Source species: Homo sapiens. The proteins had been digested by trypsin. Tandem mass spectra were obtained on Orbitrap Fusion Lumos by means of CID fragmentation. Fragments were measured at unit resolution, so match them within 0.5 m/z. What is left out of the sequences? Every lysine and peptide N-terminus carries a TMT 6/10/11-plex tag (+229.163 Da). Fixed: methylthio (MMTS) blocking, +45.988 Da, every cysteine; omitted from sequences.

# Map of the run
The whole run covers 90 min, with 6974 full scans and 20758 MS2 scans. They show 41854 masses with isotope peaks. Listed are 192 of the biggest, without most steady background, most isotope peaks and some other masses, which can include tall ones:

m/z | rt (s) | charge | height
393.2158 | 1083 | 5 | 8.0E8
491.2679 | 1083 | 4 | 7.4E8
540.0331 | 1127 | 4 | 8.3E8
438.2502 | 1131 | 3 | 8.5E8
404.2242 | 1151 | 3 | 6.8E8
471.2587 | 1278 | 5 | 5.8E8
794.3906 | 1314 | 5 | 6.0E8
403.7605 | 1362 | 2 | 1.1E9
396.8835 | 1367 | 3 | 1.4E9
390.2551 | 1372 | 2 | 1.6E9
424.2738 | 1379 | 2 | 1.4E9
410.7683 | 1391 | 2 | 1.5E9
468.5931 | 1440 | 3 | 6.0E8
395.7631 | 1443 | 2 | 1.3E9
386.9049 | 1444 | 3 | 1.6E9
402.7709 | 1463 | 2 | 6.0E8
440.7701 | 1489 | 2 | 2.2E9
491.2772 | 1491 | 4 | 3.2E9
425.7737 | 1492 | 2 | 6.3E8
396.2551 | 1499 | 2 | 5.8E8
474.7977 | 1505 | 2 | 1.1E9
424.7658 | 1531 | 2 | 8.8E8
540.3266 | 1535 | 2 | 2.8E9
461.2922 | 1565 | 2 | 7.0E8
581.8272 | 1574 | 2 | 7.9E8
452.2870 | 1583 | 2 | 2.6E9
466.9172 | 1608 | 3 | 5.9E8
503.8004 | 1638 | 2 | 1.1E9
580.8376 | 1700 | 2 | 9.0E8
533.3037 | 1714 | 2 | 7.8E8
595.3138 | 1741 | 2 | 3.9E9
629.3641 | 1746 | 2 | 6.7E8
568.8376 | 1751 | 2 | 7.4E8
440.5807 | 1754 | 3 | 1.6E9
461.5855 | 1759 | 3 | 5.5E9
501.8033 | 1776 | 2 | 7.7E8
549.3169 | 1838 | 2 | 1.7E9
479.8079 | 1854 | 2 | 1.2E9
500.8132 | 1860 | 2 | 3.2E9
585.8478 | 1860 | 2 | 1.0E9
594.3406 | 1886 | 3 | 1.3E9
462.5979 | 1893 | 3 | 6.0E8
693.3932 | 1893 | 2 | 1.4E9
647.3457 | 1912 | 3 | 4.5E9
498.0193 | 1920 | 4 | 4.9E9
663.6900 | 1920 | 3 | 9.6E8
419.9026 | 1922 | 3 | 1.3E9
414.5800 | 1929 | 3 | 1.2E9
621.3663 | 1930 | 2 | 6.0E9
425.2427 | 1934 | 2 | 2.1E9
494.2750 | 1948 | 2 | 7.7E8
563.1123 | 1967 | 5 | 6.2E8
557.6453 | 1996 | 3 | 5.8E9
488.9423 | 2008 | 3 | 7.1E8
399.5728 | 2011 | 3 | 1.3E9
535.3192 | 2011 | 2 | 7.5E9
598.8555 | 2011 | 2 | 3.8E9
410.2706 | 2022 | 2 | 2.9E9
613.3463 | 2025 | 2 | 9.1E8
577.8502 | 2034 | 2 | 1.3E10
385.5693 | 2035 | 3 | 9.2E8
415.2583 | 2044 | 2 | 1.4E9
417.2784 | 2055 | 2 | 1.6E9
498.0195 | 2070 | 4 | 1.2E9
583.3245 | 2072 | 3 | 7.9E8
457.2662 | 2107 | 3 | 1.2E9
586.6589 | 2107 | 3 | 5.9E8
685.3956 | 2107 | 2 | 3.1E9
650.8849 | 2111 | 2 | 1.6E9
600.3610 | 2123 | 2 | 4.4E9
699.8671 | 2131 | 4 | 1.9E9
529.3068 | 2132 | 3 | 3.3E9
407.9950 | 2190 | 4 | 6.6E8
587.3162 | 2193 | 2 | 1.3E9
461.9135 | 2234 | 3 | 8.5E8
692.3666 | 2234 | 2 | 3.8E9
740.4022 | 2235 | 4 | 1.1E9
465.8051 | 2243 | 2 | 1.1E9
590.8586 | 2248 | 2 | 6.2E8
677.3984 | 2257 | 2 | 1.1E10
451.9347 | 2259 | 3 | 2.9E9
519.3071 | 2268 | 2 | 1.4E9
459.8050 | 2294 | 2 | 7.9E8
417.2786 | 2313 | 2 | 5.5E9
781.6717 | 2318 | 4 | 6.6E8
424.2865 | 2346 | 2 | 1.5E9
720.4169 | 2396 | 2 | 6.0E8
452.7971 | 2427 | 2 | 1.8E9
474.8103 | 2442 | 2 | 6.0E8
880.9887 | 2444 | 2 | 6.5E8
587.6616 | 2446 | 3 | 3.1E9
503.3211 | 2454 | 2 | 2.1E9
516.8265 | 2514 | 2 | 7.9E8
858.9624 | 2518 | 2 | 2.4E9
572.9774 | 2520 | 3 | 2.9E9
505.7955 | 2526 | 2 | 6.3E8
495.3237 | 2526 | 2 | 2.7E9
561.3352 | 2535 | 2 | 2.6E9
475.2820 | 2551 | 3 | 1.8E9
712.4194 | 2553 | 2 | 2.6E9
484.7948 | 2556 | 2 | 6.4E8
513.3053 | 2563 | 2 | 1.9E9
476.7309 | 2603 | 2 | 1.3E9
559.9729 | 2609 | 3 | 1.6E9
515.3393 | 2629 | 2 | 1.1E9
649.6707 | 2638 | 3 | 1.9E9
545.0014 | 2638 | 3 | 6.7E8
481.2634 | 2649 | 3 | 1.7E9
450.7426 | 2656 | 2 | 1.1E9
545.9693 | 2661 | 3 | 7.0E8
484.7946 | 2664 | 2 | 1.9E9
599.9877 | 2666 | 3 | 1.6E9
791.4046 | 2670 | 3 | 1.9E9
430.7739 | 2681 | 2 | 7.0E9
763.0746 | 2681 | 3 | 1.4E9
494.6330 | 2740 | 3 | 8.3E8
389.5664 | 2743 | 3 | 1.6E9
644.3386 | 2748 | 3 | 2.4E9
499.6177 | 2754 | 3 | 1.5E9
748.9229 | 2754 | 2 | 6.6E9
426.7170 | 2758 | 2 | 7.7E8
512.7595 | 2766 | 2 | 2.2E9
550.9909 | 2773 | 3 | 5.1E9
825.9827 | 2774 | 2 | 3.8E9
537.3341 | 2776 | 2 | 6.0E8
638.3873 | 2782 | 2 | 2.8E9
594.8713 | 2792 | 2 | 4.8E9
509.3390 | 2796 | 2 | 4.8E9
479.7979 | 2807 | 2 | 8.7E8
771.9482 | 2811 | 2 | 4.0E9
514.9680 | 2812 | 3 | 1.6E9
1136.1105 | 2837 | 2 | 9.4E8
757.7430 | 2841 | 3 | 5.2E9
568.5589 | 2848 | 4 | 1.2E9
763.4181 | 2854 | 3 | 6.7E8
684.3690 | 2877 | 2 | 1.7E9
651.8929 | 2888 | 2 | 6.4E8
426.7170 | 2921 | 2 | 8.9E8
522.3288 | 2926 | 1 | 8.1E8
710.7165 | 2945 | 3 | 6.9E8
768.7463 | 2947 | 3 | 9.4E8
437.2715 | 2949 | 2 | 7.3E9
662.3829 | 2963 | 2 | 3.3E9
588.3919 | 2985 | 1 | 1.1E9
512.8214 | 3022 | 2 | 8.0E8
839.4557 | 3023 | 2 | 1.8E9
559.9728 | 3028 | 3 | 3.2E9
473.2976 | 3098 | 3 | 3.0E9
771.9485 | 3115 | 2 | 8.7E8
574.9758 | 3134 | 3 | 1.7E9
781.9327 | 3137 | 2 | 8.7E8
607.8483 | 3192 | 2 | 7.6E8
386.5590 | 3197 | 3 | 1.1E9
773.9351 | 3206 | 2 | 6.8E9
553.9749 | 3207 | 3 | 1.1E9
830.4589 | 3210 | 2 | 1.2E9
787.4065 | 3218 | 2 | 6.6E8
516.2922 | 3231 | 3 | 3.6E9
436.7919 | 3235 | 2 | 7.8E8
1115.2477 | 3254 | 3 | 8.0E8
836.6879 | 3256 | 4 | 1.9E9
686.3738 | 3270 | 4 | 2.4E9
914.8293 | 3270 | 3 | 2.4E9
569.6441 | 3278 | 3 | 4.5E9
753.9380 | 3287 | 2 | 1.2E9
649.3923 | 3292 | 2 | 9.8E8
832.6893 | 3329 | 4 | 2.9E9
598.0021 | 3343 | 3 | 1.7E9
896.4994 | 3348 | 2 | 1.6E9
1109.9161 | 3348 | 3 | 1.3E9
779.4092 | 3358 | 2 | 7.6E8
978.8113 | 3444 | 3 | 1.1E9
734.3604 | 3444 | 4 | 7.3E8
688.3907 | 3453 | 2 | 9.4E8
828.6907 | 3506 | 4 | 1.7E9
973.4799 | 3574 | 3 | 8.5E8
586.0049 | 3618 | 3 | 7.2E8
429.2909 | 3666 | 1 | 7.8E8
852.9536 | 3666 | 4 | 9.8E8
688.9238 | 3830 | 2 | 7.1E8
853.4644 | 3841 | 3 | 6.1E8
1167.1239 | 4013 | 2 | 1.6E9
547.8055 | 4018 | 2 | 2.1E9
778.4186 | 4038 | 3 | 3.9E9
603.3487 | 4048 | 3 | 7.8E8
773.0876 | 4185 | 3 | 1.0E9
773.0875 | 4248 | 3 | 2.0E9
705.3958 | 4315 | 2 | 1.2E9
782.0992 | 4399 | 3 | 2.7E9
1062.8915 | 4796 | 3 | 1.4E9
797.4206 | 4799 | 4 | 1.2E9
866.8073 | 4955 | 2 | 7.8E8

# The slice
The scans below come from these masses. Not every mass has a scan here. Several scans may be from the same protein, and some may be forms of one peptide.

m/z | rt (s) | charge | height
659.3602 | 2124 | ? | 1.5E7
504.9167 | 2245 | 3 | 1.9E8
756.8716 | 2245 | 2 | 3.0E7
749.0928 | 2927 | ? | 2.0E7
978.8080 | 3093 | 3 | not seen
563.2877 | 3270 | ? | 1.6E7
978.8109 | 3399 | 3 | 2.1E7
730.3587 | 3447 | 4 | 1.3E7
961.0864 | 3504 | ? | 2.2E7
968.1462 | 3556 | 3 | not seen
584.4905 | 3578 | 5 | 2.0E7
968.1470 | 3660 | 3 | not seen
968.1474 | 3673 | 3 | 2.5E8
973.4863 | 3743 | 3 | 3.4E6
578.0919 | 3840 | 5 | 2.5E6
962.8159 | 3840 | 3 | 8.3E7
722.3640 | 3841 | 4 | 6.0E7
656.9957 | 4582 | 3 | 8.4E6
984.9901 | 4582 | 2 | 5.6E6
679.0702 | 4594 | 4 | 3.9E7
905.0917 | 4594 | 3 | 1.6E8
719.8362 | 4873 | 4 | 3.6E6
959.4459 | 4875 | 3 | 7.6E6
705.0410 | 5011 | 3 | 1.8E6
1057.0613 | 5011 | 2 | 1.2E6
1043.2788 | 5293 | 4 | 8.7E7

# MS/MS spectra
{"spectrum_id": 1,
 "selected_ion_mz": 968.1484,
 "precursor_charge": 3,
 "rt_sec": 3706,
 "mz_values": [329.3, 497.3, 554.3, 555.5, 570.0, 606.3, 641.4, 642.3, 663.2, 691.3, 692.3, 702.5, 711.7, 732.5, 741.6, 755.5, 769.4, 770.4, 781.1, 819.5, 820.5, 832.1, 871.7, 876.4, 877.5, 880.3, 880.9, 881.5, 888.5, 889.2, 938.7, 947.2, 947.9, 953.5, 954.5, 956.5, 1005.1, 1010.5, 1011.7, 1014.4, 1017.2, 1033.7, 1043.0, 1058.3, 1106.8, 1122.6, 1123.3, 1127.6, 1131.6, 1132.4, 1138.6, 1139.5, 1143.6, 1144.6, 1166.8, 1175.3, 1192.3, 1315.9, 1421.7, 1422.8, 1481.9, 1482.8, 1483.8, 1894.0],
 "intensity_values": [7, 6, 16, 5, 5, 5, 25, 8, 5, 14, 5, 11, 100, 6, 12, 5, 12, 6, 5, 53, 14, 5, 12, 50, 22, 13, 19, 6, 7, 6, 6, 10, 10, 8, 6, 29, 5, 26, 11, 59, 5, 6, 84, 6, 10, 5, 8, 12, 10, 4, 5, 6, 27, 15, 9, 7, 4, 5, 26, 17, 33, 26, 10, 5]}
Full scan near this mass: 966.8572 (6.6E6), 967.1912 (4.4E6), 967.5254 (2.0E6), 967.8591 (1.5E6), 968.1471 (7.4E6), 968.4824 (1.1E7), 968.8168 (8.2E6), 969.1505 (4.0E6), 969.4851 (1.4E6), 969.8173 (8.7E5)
Fragment ions: 711.7: y16^2+, 1014.4: y23^2+, 819.5: b6, 876.4: b7, 1481.9: b14, 956.5: b8-NH3 or y22-H2O^2+, 1143.6: b10, 1421.7: y16, 1010.5: y12, 1482.8: b14 isotope, 641.4: y7, 877.5: b7 isotope, 880.9: y20^2+, 1422.8: y16 isotope, 554.3: y6, 1144.6: b10 isotope, 820.5: b6 isotope, 691.3: b5, 741.6: b14^2+, 769.4: y9, 702.5: y16-H2O^2+, 1011.7: y12 isotope, 947.2: b18^2+, 1106.8: y25^2+, 1131.6: b23^2+, 953.5: y11, 642.3: y7 isotope, 329.3: y3, 1175.3: b24^2+, 497.3: y5, 1033.7: y24-H2O^2+, 770.4: y9 isotope, 954.5: y11 isotope, 1005.1: y23-H2O^2+, 1138.6: y13, 832.1: y19^2+, 1122.6: b23-H2O^2+, 692.3: b5 isotope, 781.1: b15-H2O^2+, 555.5: y6 isotope, 570.0: y13^2+
Sequence: GFSGLQGPP[Oxidation]GPPGSPGEQGPSGASGPAGPR (tentative, 55%); or GFSGLQGPPGPP[Oxidation]GSPGEQGPSGASGPAGPR (doubtful, 15%); or something else (doubtful, 30%)
Protein: Collagen alpha-1(I) chain (COL1A1, P02452), if the peptide is right

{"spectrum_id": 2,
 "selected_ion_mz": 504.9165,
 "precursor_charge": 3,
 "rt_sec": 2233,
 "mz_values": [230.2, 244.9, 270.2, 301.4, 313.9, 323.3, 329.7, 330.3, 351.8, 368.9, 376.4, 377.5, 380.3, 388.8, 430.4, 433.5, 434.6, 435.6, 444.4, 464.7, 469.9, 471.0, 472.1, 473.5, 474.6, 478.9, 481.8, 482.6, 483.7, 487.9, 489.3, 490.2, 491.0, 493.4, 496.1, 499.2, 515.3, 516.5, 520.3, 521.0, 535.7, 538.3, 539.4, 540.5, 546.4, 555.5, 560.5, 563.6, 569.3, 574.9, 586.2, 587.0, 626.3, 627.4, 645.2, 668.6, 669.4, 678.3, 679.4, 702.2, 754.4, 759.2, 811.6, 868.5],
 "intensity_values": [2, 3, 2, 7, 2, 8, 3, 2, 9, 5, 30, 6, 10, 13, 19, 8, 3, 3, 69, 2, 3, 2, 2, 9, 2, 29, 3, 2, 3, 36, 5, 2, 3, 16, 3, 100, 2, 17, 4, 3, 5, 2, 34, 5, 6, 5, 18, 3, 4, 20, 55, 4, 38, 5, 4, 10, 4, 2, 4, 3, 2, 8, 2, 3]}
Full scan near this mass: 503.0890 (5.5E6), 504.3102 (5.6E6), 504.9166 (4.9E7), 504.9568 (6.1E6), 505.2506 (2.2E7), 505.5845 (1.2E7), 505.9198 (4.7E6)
Fragment ions: 444.4: b6^2+, 626.3: y3, 487.9: b7^2+, 539.4: y2, 376.4: y1, 478.9: b7-H2O^2+, 560.5: b8-H2O^2+, 516.5: b2, 380.3: b5^2+, 351.8: b4^2+, 759.2: b5, 323.3: b3^2+, 377.5: y1 isotope, 627.4: y3 isotope, 540.5: y2 isotope, 645.2: b3, 569.3: b8^2+, 868.5: y6, 702.2: b4, 811.6: y5, 754.4: y4
Sequence: CHEGGQSYK (confident, 99%)
Protein: Fibronectin (FN1, P02751)

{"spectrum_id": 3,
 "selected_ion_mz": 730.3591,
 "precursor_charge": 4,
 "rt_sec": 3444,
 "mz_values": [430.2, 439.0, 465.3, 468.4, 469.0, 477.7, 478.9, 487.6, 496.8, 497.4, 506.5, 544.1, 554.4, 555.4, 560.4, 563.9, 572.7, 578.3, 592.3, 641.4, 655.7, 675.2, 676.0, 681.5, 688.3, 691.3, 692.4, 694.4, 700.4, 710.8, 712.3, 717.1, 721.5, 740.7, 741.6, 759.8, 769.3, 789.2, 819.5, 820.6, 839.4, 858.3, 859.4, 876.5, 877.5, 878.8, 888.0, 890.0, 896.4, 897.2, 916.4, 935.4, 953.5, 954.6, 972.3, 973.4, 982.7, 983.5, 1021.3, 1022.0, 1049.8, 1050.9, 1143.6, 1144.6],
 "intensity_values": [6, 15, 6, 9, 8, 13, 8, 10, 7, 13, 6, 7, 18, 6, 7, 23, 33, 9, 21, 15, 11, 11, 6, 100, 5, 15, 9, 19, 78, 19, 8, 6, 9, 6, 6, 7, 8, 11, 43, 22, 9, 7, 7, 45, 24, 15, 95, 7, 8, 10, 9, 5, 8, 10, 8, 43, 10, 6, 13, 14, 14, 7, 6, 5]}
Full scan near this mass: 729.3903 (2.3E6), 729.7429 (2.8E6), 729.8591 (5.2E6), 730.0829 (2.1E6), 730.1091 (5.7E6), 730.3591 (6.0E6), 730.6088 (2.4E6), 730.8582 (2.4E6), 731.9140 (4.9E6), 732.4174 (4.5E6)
Fragment ions: 876.5: b7, 819.5: b6, 973.4: y22^2+ or b8, 877.5: b7 isotope, 820.6: b6 isotope, 694.4: y8-H2O, 554.4: y6, 641.4: y7, 691.3: b5, 1022.0: y23^2+, 497.4: y5, 789.2: b15-H2O^2+, 578.3: b4, 692.4: b5 isotope, 839.4: y10-NH3, 712.3: y8, 769.3: y9, 953.5: y11, 859.4: b7-NH3, 560.4: b4-H2O, 1143.6: b10, 555.4: y6 isotope, 935.4: y11-H2O, 1144.6: b10 isotope
Sequence: GFSGLQGPP[Oxidation]GPPGSP[Oxidation]GEQGPSGASGPAGPR (doubtful, 15%); or GFSGLQGPPGPP[Oxidation]GSP[Oxidation]GEQGPSGASGPAGPR (doubtful, 10%); or GFSGLQGPP[Oxidation]GPP[Oxidation]GSPGEQGPSGASGPAGPR (doubtful, 5%); or something else (leaning, 70%)
Protein: Collagen alpha-1(I) chain (COL1A1, P02452), if the peptide is right

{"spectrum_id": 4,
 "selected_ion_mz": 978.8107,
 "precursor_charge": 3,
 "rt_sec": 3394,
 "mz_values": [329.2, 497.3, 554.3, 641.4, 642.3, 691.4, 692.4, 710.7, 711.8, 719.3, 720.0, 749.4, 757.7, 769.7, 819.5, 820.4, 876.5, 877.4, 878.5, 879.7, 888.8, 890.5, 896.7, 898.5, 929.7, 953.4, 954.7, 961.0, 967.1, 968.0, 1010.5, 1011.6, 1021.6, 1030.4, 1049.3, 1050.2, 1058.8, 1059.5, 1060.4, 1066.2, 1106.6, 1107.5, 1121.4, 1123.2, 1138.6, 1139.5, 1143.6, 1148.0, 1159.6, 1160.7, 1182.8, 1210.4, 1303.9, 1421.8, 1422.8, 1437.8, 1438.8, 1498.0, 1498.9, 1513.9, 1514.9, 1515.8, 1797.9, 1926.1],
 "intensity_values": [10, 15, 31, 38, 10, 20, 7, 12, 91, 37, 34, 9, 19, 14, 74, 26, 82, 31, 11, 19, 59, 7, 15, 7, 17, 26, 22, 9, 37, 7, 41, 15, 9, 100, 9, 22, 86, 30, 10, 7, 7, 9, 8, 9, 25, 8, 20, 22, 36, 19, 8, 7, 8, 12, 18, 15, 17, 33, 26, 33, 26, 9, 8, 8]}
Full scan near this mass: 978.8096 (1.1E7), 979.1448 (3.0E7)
Fragment ions: 1030.4: y23^2+, 1058.8: y24^2+, 876.5: b7, 819.5: b6, 1010.5: y12, 641.4: y7, 719.3: y16^2+, 1498.0: b14, 554.3: y6, 877.4: b7 isotope, 1498.9: b14 isotope, 820.4: b6 isotope, 953.4: y11, 1138.6: y13, 1148.0: b23^2+, 1143.6: b10, 691.4: b5, 497.3: y5, 896.7: y20^2+, 1437.8: y16, 1011.6: y12 isotope, 329.2: y3, 642.3: y7 isotope, 749.4: b14^2+, 1303.9: b27^2+, 1139.5: y13 isotope, 1210.4: b25-H2O^2+, 692.4: b5 isotope
Sequence: GFSGLQGPP[Oxidation]GPP[Oxidation]GSP[Oxidation]GEQGPSGASGPAGPR (doubtful, 30%); or something else (leaning, 70%)
Protein: Collagen alpha-1(I) chain (COL1A1, P02452), if the peptide is right

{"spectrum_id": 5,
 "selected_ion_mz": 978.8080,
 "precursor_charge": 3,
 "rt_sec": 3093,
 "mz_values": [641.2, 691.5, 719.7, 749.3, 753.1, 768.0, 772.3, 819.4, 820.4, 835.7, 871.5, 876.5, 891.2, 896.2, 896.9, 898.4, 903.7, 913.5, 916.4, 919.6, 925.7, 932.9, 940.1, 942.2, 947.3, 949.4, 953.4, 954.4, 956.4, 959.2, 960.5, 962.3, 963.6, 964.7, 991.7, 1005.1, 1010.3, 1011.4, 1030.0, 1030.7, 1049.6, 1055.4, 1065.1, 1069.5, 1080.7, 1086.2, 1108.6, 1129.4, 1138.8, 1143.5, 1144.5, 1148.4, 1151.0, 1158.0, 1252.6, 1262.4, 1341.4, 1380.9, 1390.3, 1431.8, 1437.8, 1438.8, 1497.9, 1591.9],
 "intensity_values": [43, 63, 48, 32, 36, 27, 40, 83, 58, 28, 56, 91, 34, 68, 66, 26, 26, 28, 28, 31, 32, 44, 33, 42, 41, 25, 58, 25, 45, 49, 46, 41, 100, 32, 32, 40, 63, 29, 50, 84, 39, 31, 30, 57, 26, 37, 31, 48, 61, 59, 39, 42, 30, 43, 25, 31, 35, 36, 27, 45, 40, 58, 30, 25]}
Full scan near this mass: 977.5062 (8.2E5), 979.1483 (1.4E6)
Fragment ions: 876.5: b7, 819.4: b6, 896.2: y20^2+, 1010.3: y12, 1143.5: b10, 953.4: y11, 1030.0: y23^2+, 719.7: y16^2+, 641.2: y7, 1437.8: y16, 1144.5: b10 isotope, 1380.9: b29^2+, 991.7: b19^2+, 1011.4: y12 isotope, 916.4: y21-NH3^2+ or y21-H2O^2+, 954.4: y11 isotope
Sequence: GFSGLQGPP[Oxidation]GPP[Oxidation]GSP[Oxidation]GEQGPSGASGPAGPR (doubtful, 35%); or something else (leaning, 65%)
Protein: Collagen alpha-1(I) chain (COL1A1, P02452), if the peptide is right

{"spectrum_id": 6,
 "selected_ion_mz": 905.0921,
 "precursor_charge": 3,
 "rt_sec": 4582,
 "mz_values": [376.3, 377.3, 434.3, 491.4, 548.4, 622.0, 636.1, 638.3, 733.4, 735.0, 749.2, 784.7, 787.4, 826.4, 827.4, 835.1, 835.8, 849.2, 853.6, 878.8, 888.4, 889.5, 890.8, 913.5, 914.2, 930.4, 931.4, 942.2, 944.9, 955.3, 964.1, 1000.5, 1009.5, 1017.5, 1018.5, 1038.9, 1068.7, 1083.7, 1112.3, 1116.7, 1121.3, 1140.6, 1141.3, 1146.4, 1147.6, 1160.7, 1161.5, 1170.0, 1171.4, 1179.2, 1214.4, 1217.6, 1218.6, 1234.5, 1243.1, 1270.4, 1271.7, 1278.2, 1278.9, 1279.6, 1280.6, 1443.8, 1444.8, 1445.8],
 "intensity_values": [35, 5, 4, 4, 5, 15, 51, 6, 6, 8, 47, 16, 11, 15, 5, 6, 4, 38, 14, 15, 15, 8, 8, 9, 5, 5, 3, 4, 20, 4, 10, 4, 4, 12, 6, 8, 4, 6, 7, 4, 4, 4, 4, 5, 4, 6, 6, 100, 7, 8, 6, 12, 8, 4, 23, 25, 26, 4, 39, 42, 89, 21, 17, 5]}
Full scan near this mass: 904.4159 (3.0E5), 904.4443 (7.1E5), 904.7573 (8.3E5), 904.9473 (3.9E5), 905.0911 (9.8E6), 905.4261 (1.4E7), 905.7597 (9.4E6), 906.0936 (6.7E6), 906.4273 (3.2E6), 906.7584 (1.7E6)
Fragment ions: 636.1: b7^2+, 749.2: b9^2+, 849.2: b11^2+, 376.3: y1, 1443.8: y10, 944.9: y12^2+, 1444.8: y10 isotope, 784.7: b10^2+, 826.4: b5, 888.4: y5, 1217.6: y8, 1017.5: y6, 787.4: y4, 964.1: b13^2+, 913.5: b6 or b12^2+, 1218.6: y8 isotope, 1038.9: b14^2+, 889.5: y5 isotope, 1214.4: y16^2+, 1083.7: y14^2+, 1018.5: y6 isotope, 638.3: y3, 1146.4: y7, 377.3: y1 isotope, 548.4: b3, 827.4: b5 isotope, 1147.6: y7 isotope, 491.4: y2, 1140.6: y15^2+, 434.3: b2
Sequence: GFNCESKPEAEETCFDK (confident, 99%)
Protein: Fibronectin (FN1, P02751)

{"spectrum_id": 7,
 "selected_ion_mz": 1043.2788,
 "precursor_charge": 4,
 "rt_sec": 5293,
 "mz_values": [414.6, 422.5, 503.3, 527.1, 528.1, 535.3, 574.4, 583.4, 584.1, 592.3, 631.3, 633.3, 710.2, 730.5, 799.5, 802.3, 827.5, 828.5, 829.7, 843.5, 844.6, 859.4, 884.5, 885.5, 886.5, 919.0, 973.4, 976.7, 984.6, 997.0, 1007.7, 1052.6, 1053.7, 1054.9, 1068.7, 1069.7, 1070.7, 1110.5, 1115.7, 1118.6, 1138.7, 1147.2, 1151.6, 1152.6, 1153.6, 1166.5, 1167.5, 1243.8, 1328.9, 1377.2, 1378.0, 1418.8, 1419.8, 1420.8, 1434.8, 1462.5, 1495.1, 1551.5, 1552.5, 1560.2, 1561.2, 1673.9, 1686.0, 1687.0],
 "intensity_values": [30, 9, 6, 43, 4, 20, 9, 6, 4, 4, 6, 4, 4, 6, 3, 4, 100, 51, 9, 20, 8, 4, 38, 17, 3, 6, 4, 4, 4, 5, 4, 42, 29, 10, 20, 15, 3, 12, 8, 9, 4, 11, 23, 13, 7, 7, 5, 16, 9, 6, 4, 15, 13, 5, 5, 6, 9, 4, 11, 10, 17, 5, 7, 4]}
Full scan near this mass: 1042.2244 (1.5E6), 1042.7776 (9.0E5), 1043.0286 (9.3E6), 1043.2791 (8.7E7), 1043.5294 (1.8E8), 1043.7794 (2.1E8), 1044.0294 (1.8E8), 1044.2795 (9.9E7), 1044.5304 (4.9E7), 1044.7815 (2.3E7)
Fragment ions: 827.5: y5 or b7, 527.1: y7^2+, 1052.6: y7, 884.5: b8, 414.6: y5^2+ or b7^2+, 1053.7: y7 isotope, 1151.6: b11, 843.5: b17^2+, 885.5: b8 isotope, 1418.8: b14, 1152.6: b11 isotope, 1419.8: b14 isotope, 1560.2: b31^2+, 574.4: b4, 1686.0: b17, 631.3: b5, 503.3: b3, 583.4: y8^2+, 730.5: y4, 1687.0: b17 isotope, 633.3: y3, 799.5: a7
Sequence: TGDAGPVGPP[Oxidation]GPP[Oxidation]GPP[Oxidation]GPP[Oxidation]GPPSAGFDFSFLPQPPQEK (doubtful, 30%); or something else (leaning, 70%)
Protein: Collagen alpha-1(I) chain (COL1A1, P02452), if the peptide is right

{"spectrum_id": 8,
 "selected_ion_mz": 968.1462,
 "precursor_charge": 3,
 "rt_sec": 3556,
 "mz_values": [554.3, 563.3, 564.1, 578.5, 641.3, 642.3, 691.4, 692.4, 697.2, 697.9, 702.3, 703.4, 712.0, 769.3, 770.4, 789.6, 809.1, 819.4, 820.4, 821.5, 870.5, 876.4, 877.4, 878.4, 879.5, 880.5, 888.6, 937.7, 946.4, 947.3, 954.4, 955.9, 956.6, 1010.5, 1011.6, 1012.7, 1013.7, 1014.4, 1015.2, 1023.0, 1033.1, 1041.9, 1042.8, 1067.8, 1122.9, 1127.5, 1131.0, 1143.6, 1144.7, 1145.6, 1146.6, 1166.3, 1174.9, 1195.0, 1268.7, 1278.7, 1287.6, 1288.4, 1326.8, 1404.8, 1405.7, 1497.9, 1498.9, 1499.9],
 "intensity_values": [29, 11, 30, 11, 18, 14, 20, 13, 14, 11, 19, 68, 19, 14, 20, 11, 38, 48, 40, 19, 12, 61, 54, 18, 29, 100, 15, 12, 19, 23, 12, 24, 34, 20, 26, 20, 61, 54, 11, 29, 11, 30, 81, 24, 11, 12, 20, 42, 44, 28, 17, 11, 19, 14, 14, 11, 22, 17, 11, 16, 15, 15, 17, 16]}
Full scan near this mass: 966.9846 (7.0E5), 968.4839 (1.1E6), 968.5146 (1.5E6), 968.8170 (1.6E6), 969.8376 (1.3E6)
Fragment ions: 880.5: y20^2+, 1042.8: y24^2+, 1013.7: y23^2+, 876.4: b7, 819.4: b6, 1143.6: b10, 956.6: b8-NH3 or y22-H2O^2+, 554.3: y6, 1067.8: b21^2+, 947.3: b18^2+, 1287.6: b27^2+, 1010.5: y12, 691.4: b5, 1174.9: b24^2+, 641.3: y7, 769.3: y9, 1278.7: b27-H2O^2+
Sequence: GFSGLQGPP[Oxidation]GPPGSPGEQGPSGASGPAGPR (doubtful, 25%); or GFSGLQGPPGPP[Oxidation]GSPGEQGPSGASGPAGPR (doubtful, 10%); or something else (leaning, 65%)
Protein: Collagen alpha-1(I) chain (COL1A1, P02452), if the peptide is right

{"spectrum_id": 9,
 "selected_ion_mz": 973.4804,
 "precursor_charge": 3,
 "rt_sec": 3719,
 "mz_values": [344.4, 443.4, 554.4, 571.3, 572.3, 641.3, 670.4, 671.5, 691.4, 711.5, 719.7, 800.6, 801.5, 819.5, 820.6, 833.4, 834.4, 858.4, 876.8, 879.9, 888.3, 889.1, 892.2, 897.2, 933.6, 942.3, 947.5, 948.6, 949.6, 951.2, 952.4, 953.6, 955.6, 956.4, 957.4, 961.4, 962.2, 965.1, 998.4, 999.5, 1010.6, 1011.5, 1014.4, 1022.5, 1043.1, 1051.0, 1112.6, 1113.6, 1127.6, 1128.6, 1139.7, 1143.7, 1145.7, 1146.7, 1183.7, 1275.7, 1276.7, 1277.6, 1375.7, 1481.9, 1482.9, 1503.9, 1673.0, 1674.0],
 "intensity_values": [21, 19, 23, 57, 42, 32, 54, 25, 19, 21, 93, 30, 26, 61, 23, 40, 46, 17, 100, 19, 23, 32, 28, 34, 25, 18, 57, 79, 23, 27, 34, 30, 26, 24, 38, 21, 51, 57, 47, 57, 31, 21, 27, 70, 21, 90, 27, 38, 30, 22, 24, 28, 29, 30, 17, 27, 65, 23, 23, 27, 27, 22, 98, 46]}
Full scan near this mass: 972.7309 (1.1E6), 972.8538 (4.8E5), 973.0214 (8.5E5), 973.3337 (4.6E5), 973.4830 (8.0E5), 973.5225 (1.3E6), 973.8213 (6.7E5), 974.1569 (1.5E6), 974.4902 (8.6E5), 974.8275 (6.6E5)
Fragment ions: 719.7: y16^2+, 1022.5: y23^2+, 819.5: b6, 641.3: y7, 1010.6: y12, 1143.7: b10, 1481.9: b14, 1482.9: b14 isotope, 1139.7: b23^2+, 554.4: y6, 888.3: y20^2+, 820.6: b6 isotope, 1011.5: y12 isotope, 691.4: b5, 858.4: b7-H2O
Sequence: GFSGLQGPP[Oxidation]GPPGSP[Oxidation]GEQGPSGASGPAGPR (doubtful, 20%); or GFSGLQGPP[Oxidation]GPP[Oxidation]GSPGEQGPSGASGPAGPR (doubtful, 15%); or something else (leaning, 65%)
Protein: Collagen alpha-1(I) chain (COL1A1, P02452), if the peptide is right

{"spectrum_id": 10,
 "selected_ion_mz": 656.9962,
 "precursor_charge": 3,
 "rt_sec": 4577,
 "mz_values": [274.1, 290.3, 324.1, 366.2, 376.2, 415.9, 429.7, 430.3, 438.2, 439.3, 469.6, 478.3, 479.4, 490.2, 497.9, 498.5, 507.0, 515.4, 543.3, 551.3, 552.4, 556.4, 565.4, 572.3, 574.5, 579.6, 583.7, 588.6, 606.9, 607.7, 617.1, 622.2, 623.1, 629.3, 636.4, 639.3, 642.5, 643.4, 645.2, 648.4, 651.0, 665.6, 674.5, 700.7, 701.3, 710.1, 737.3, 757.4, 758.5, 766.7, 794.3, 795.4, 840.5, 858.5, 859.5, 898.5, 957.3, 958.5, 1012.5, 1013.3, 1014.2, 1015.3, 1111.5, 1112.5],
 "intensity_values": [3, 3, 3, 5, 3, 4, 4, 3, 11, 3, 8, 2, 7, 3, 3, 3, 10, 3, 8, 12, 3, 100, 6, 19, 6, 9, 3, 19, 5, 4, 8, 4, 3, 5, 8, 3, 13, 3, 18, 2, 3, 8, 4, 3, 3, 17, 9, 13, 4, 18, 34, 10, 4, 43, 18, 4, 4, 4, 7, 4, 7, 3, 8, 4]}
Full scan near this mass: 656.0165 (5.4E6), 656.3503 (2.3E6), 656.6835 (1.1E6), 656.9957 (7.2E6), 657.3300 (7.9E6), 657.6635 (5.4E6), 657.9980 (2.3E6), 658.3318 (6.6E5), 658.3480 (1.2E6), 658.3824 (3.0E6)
Fragment ions: 556.4: y10^2+, 858.5: b6, 794.3: y7, 588.6: b9^2+, 766.7: b13^2+, 859.5: b6 isotope, 710.1: b12^2+, 642.5: b4, 757.4: b5, 551.3: y4, 438.2: y3, 795.4: y7 isotope, 507.0: b8^2+, 737.3: y6, 617.1: b10^2+, 543.3: b3, 1111.5: y10, 479.4: y8^2+, 1012.5: b8, 758.5: b5 isotope, 1112.5: y10 isotope, 622.2: y5, 1013.3: b8 isotope, 957.3: y8, 840.5: b6-H2O, 643.4: b4 isotope, 324.1: y2, 515.4: a3, 439.3: y3 isotope, 552.4: y4 isotope
Sequence: LTVVDTPGYGDAINCR (confident, 99%)
Protein: Septin-2 (SEPTIN2, Q15019)

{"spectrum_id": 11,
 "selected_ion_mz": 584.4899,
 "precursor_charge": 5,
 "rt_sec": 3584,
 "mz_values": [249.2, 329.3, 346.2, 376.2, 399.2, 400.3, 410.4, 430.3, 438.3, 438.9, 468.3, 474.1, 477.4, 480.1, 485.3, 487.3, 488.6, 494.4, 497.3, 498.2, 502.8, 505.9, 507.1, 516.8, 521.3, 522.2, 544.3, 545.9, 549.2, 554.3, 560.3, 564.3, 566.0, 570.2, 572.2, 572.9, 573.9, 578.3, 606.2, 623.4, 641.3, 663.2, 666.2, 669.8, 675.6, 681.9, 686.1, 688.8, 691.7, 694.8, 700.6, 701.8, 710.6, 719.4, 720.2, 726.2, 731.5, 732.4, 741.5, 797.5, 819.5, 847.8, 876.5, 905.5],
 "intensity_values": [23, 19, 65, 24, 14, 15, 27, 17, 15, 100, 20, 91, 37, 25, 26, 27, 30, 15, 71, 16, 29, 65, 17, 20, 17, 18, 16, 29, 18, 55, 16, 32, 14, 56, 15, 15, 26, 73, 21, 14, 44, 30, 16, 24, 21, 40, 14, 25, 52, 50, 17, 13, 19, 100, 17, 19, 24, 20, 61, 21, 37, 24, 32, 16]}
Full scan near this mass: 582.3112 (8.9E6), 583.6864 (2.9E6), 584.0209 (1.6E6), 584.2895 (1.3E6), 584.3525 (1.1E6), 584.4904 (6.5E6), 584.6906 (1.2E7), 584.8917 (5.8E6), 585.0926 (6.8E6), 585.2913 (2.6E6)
Fragment ions: 719.4: y16^2+, 578.3: b4, 497.3: y5, 505.9: y12^2+, 554.3: y6, 641.3: y7, 819.5: b6, 477.4: y11^2+, 876.5: b7, 663.2: y15^2+, 847.8: y19^2+, 249.2: y5^2+, 329.3: y3, 521.3: b3, 498.2: y5 isotope, 560.3: b4-H2O, 400.3: y4
Sequence: GFSGLQGPPGPP[Oxidation]GSP[Oxidation]GEQGPSGASGPAGPR (tentative, 45%); or GFSGLQGPP[Oxidation]GPPGSP[Oxidation]GEQGPSGASGPAGPR (doubtful, 20%); or something else (doubtful, 35%)
Protein: Collagen alpha-1(I) chain (COL1A1, P02452), if the peptide is right

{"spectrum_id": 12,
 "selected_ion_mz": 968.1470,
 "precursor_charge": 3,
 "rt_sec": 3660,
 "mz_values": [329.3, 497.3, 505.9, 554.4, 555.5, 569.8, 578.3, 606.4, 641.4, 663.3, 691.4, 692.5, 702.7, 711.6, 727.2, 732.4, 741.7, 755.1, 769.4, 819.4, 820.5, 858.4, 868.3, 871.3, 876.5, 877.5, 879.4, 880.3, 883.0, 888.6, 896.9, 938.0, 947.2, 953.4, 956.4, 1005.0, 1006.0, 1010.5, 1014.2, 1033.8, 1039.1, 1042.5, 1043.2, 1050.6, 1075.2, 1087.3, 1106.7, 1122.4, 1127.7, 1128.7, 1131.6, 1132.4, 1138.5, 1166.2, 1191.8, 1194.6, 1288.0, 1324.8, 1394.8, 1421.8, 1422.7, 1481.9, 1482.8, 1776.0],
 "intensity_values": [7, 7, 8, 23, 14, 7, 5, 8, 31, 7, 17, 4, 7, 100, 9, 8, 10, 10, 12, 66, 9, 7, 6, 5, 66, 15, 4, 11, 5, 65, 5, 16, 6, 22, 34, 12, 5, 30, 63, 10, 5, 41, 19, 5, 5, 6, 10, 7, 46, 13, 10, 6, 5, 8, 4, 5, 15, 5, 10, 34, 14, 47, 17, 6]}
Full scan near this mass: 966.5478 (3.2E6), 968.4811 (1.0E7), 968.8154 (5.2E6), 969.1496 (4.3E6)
Fragment ions: 711.6: y16^2+, 876.5: b7, 819.4: b6, 888.6: y20^2+, 1014.2: y23^2+, 1481.9: b14, 1127.7: b10, 1042.5: y24^2+, 1421.8: y16, 641.4: y7, 1010.5: y12, 554.4: y6, 953.4: y11, 1482.8: b14 isotope, 691.4: b5, 938.0: b18-H2O^2+, 1288.0: b27^2+, 877.5: b7 isotope, 1422.7: y16 isotope, 1128.7: b10 isotope, 1005.0: y23-H2O^2+, 769.4: y9, 1394.8: b13, 741.7: b14^2+, 1131.6: b23^2+, 755.1: y17^2+, 1106.7: y25^2+, 820.5: b6 isotope, 505.9: y12^2+, 1166.2: b24-H2O^2+, 858.4: b7-H2O, 497.3: y5, 569.8: y13^2+, 329.3: y3, 1087.3: b22-H2O^2+, 947.2: b18^2+, 1776.0: y20, 883.0: b17^2+, 578.3: b4, 1138.5: y13, 1194.6: b25-H2O^2+, 1324.8: y15, 1191.8: y27^2+, 692.5: b5 isotope
Sequence: GFSGLQGPPGPP[Oxidation]GSPGEQGPSGASGPAGPR (leaning, 65%); or something else (doubtful, 35%)
Protein: Collagen alpha-1(I) chain (COL1A1, P02452), if the peptide is right

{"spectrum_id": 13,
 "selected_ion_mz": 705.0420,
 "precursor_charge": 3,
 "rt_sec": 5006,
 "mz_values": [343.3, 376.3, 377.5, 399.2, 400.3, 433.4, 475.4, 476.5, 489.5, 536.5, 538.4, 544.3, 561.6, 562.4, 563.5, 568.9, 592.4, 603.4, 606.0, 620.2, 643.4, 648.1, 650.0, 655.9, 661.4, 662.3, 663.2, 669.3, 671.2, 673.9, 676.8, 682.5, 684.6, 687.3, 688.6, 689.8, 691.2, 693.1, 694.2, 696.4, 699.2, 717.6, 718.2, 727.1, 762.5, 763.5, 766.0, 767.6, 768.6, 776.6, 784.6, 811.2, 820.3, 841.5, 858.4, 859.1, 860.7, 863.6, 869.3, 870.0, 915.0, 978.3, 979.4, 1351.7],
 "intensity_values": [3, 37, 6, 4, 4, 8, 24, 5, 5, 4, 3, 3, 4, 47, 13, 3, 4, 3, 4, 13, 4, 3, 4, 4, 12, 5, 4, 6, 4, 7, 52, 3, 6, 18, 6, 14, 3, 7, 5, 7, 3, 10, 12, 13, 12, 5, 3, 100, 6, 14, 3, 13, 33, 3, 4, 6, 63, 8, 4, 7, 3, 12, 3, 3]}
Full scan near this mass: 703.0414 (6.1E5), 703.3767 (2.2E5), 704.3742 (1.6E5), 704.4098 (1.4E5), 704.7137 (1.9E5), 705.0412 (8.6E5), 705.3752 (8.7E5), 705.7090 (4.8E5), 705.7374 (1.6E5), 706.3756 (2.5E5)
Fragment ions: 767.6: b12-H2O^2+, 860.7: b14-H2O^2+, 676.8: b10^2+, 562.4: y3, 376.3: y1, 820.3: b13^2+, 475.4: y2, 776.6: b12^2+, 727.1: b11^2+, 620.2: b9^2+, 811.2: b13-H2O^2+, 563.5: y3 isotope, 661.4: y4, 978.3: b7, 762.5: y5, 863.6: b6, 377.5: y1 isotope, 476.5: y2 isotope, 662.3: y4 isotope, 763.5: y5 isotope, 643.4: y4-H2O, 544.3: y3-H2O, 979.4: b7 isotope, 1351.7: b10, 538.4: b8^2+, 682.5: y10^2+
Sequence: DAGQCIDPYITVSVK (confident, 99%)
Protein: Axin interactor, dorsalization-associated protein (AIDA, Q96BJ3)

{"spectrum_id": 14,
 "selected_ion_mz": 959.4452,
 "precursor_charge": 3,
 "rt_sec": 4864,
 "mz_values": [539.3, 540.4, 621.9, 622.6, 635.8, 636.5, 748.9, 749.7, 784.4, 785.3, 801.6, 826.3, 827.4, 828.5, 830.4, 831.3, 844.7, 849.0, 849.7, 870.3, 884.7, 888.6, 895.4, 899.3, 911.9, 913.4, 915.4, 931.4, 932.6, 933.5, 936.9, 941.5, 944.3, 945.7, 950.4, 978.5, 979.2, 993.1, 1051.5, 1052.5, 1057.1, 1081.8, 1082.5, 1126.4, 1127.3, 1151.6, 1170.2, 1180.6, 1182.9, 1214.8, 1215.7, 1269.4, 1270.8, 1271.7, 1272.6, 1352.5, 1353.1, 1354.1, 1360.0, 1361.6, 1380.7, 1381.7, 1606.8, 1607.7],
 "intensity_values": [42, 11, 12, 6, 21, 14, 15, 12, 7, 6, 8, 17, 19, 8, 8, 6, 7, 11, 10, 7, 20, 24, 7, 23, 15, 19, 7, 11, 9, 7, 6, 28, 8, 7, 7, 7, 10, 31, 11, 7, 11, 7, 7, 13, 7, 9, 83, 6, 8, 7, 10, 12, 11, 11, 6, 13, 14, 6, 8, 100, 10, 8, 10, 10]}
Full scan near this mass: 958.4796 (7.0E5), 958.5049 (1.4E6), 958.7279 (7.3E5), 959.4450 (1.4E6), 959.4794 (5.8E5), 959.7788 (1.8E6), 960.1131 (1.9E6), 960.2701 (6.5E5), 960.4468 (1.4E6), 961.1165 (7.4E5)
Against scan 6, the neutral mass is about 163.06 Da heavier. Shared peaks include scan 6's b5, b7^2+, b9^2+ and b11^2+. Moved by the same mass: that scan's y1 to 539.3 (y2 here), y3 to 801.6 (y4 here), y4 to 950.4 (y5 here), y5 to 1051.5 (y6 here), y6 to 1180.6 (y7 here).
Fragment ions: 539.3: y2, 899.3: b17^3+, 635.8: b7^2+, 913.4: b6, 826.3: b5, 748.9: b9^2+, 849.0: b11^2+, 1270.8: b7, 1271.7: b7 isotope, 540.4: y2 isotope, 1051.5: y6, 1606.8: y11, 1607.7: y11 isotope, 1380.7: y9, 801.6: y4, 1381.7: y9 isotope, 895.4: b6-H2O, 950.4: y5, 1052.5: y6 isotope, 1180.6: y7
Sequence: GFNCESKPEAEETCFDKY (confident, 99%)
Protein: Fibronectin (FN1, P02751)

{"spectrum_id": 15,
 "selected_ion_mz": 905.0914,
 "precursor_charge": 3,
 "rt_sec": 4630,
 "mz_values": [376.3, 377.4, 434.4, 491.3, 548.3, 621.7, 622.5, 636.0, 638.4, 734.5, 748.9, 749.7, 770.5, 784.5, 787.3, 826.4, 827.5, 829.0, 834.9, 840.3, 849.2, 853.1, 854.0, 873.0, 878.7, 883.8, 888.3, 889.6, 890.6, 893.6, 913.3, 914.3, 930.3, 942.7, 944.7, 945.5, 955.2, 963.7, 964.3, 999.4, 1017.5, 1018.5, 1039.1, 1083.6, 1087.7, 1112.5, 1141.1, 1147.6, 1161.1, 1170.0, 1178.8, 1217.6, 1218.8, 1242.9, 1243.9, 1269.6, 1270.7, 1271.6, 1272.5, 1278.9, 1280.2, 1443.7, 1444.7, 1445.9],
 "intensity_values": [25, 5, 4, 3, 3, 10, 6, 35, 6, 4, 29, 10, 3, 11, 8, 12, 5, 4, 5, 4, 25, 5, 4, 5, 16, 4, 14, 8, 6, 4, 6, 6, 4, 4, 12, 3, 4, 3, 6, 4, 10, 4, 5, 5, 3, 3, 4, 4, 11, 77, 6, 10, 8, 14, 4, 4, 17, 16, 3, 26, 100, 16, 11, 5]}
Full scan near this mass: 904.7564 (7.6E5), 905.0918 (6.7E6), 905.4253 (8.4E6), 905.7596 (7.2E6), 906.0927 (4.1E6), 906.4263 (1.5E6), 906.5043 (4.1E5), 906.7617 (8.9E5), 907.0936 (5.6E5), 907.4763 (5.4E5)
The same precursor as scan 6. The peaks in common include that scan's y2, y3, y4, y6, y8, y10, y12^2+ and y14^2+.
Fragment ions: 636.0: b7^2+, 748.9: b9^2+, 376.3: y1, 849.2: b11^2+, 1270.7: b7, 1443.7: y10, 1271.6: b7 isotope, 944.7: y12^2+, 826.4: b5, 1444.7: y10 isotope, 784.5: b10^2+, 1217.6: y8, 1017.5: y6, 1218.8: y8 isotope, 787.3: y4, 638.4: y3, 827.5: b5 isotope, 1083.6: y14^2+, 377.4: y1 isotope, 1018.5: y6 isotope, 999.4: y6-H2O, 434.4: b2, 491.3: y2, 548.3: b3, 770.5: y4-NH3
Sequence: GFNCESKPEAEETCFDK (confident, 99%)
Protein: Fibronectin (FN1, P02751)

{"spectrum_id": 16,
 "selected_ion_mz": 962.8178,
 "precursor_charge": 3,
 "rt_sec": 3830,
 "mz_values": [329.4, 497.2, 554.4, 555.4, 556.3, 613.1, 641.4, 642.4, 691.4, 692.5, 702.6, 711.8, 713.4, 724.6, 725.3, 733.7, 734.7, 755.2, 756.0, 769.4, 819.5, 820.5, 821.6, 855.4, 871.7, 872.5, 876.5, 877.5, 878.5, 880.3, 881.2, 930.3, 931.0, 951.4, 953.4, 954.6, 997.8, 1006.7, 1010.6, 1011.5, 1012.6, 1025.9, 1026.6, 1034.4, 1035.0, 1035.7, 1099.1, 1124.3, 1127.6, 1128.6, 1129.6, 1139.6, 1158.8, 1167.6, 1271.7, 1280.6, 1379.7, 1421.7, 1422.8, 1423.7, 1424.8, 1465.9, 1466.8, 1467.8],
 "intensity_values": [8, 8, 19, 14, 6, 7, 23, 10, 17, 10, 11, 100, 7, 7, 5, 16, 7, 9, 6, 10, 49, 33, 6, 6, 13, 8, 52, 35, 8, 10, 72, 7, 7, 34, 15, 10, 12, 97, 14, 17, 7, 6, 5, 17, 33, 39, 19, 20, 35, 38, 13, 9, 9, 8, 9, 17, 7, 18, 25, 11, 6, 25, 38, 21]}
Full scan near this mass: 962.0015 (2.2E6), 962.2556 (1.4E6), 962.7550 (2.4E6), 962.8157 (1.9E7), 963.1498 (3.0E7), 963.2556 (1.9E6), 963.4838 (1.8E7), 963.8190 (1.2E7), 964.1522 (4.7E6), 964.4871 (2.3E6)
Fragment ions: 711.8: y16^2+, 876.5: b7, 819.5: b6, 1127.6: b10, 877.5: b7 isotope, 820.5: b6 isotope, 1465.9: b14, 641.4: y7, 554.4: y6, 1421.7: y16, 691.4: b5, 1034.4: y24^2+, 953.4: y11, 1010.6: y12, 880.3: y20^2+, 769.4: y9, 642.4: y7 isotope, 692.5: b5 isotope, 755.2: y17^2+, 329.4: y3, 497.2: y5
Sequence: GFSGLQGPPGPPGSPGEQGPSGASGPAGPR (fairly confident, 90%)
Protein: Collagen alpha-1(I) chain (COL1A1, P02452)

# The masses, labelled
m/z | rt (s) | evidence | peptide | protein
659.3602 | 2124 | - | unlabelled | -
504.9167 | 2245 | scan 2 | CHEGGQSYK | FN1
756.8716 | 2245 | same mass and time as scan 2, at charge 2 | CHEGGQSYK | FN1
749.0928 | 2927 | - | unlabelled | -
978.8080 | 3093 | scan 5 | GFSGLQGPP[Oxidation]GPP[Oxidation]GSP[Oxidation]GEQGPSGASGPAGPR (only a guess) | COL1A1, if the peptide is right
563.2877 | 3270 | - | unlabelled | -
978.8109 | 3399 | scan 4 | GFSGLQGPP[Oxidation]GPP[Oxidation]GSP[Oxidation]GEQGPSGASGPAGPR (only a guess) | COL1A1, if the peptide is right
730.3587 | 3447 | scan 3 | GFSGLQGPP[Oxidation]GPPGSP[Oxidation]GEQGPSGASGPAGPR (only a guess) | COL1A1, if the peptide is right
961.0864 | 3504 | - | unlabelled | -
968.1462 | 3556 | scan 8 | GFSGLQGPP[Oxidation]GPPGSPGEQGPSGASGPAGPR (only a guess) | COL1A1, if the peptide is right
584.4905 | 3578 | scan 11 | GFSGLQGPPGPP[Oxidation]GSP[Oxidation]GEQGPSGASGPAGPR (only a guess) | COL1A1, if the peptide is right
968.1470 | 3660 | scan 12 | GFSGLQGPPGPP[Oxidation]GSPGEQGPSGASGPAGPR (uncertain) | COL1A1, if the peptide is right
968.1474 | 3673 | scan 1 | GFSGLQGPP[Oxidation]GPPGSPGEQGPSGASGPAGPR (uncertain) | COL1A1, if the peptide is right
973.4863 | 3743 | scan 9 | GFSGLQGPP[Oxidation]GPPGSP[Oxidation]GEQGPSGASGPAGPR (only a guess) | COL1A1, if the peptide is right
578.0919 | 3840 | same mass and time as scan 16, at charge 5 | GFSGLQGPPGPPGSPGEQGPSGASGPAGPR | COL1A1
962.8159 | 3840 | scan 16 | GFSGLQGPPGPPGSPGEQGPSGASGPAGPR | COL1A1
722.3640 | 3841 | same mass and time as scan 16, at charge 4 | GFSGLQGPPGPPGSPGEQGPSGASGPAGPR | COL1A1
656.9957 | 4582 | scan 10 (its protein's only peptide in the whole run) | LTVVDTPGYGDAINCR | SEPTIN2 (rests on one peptide)
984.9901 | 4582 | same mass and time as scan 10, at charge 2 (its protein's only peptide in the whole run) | LTVVDTPGYGDAINCR | SEPTIN2 (rests on one peptide)
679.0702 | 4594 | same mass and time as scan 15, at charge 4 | GFNCESKPEAEETCFDK | FN1
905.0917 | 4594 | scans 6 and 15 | GFNCESKPEAEETCFDK | FN1
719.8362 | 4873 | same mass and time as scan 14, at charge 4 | GFNCESKPEAEETCFDKY | FN1
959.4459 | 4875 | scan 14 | GFNCESKPEAEETCFDKY | FN1
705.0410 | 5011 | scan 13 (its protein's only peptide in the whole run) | DAGQCIDPYITVSVK | AIDA (rests on one peptide)
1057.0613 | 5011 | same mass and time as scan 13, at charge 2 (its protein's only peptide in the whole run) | DAGQCIDPYITVSVK | AIDA (rests on one peptide)
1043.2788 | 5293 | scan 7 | TGDAGPVGPP[Oxidation]GPP[Oxidation]GPP[Oxidation]GPP[Oxidation]GPPSAGFDFSFLPQPPQEK (only a guess) | COL1A1, if the peptide is right

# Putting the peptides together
- Scans 2, 6, 14 and 15: 3 peptides of Fibronectin (FN1, P02751). These scans cover residues 84-101 and 141-149 of its 2477 residues.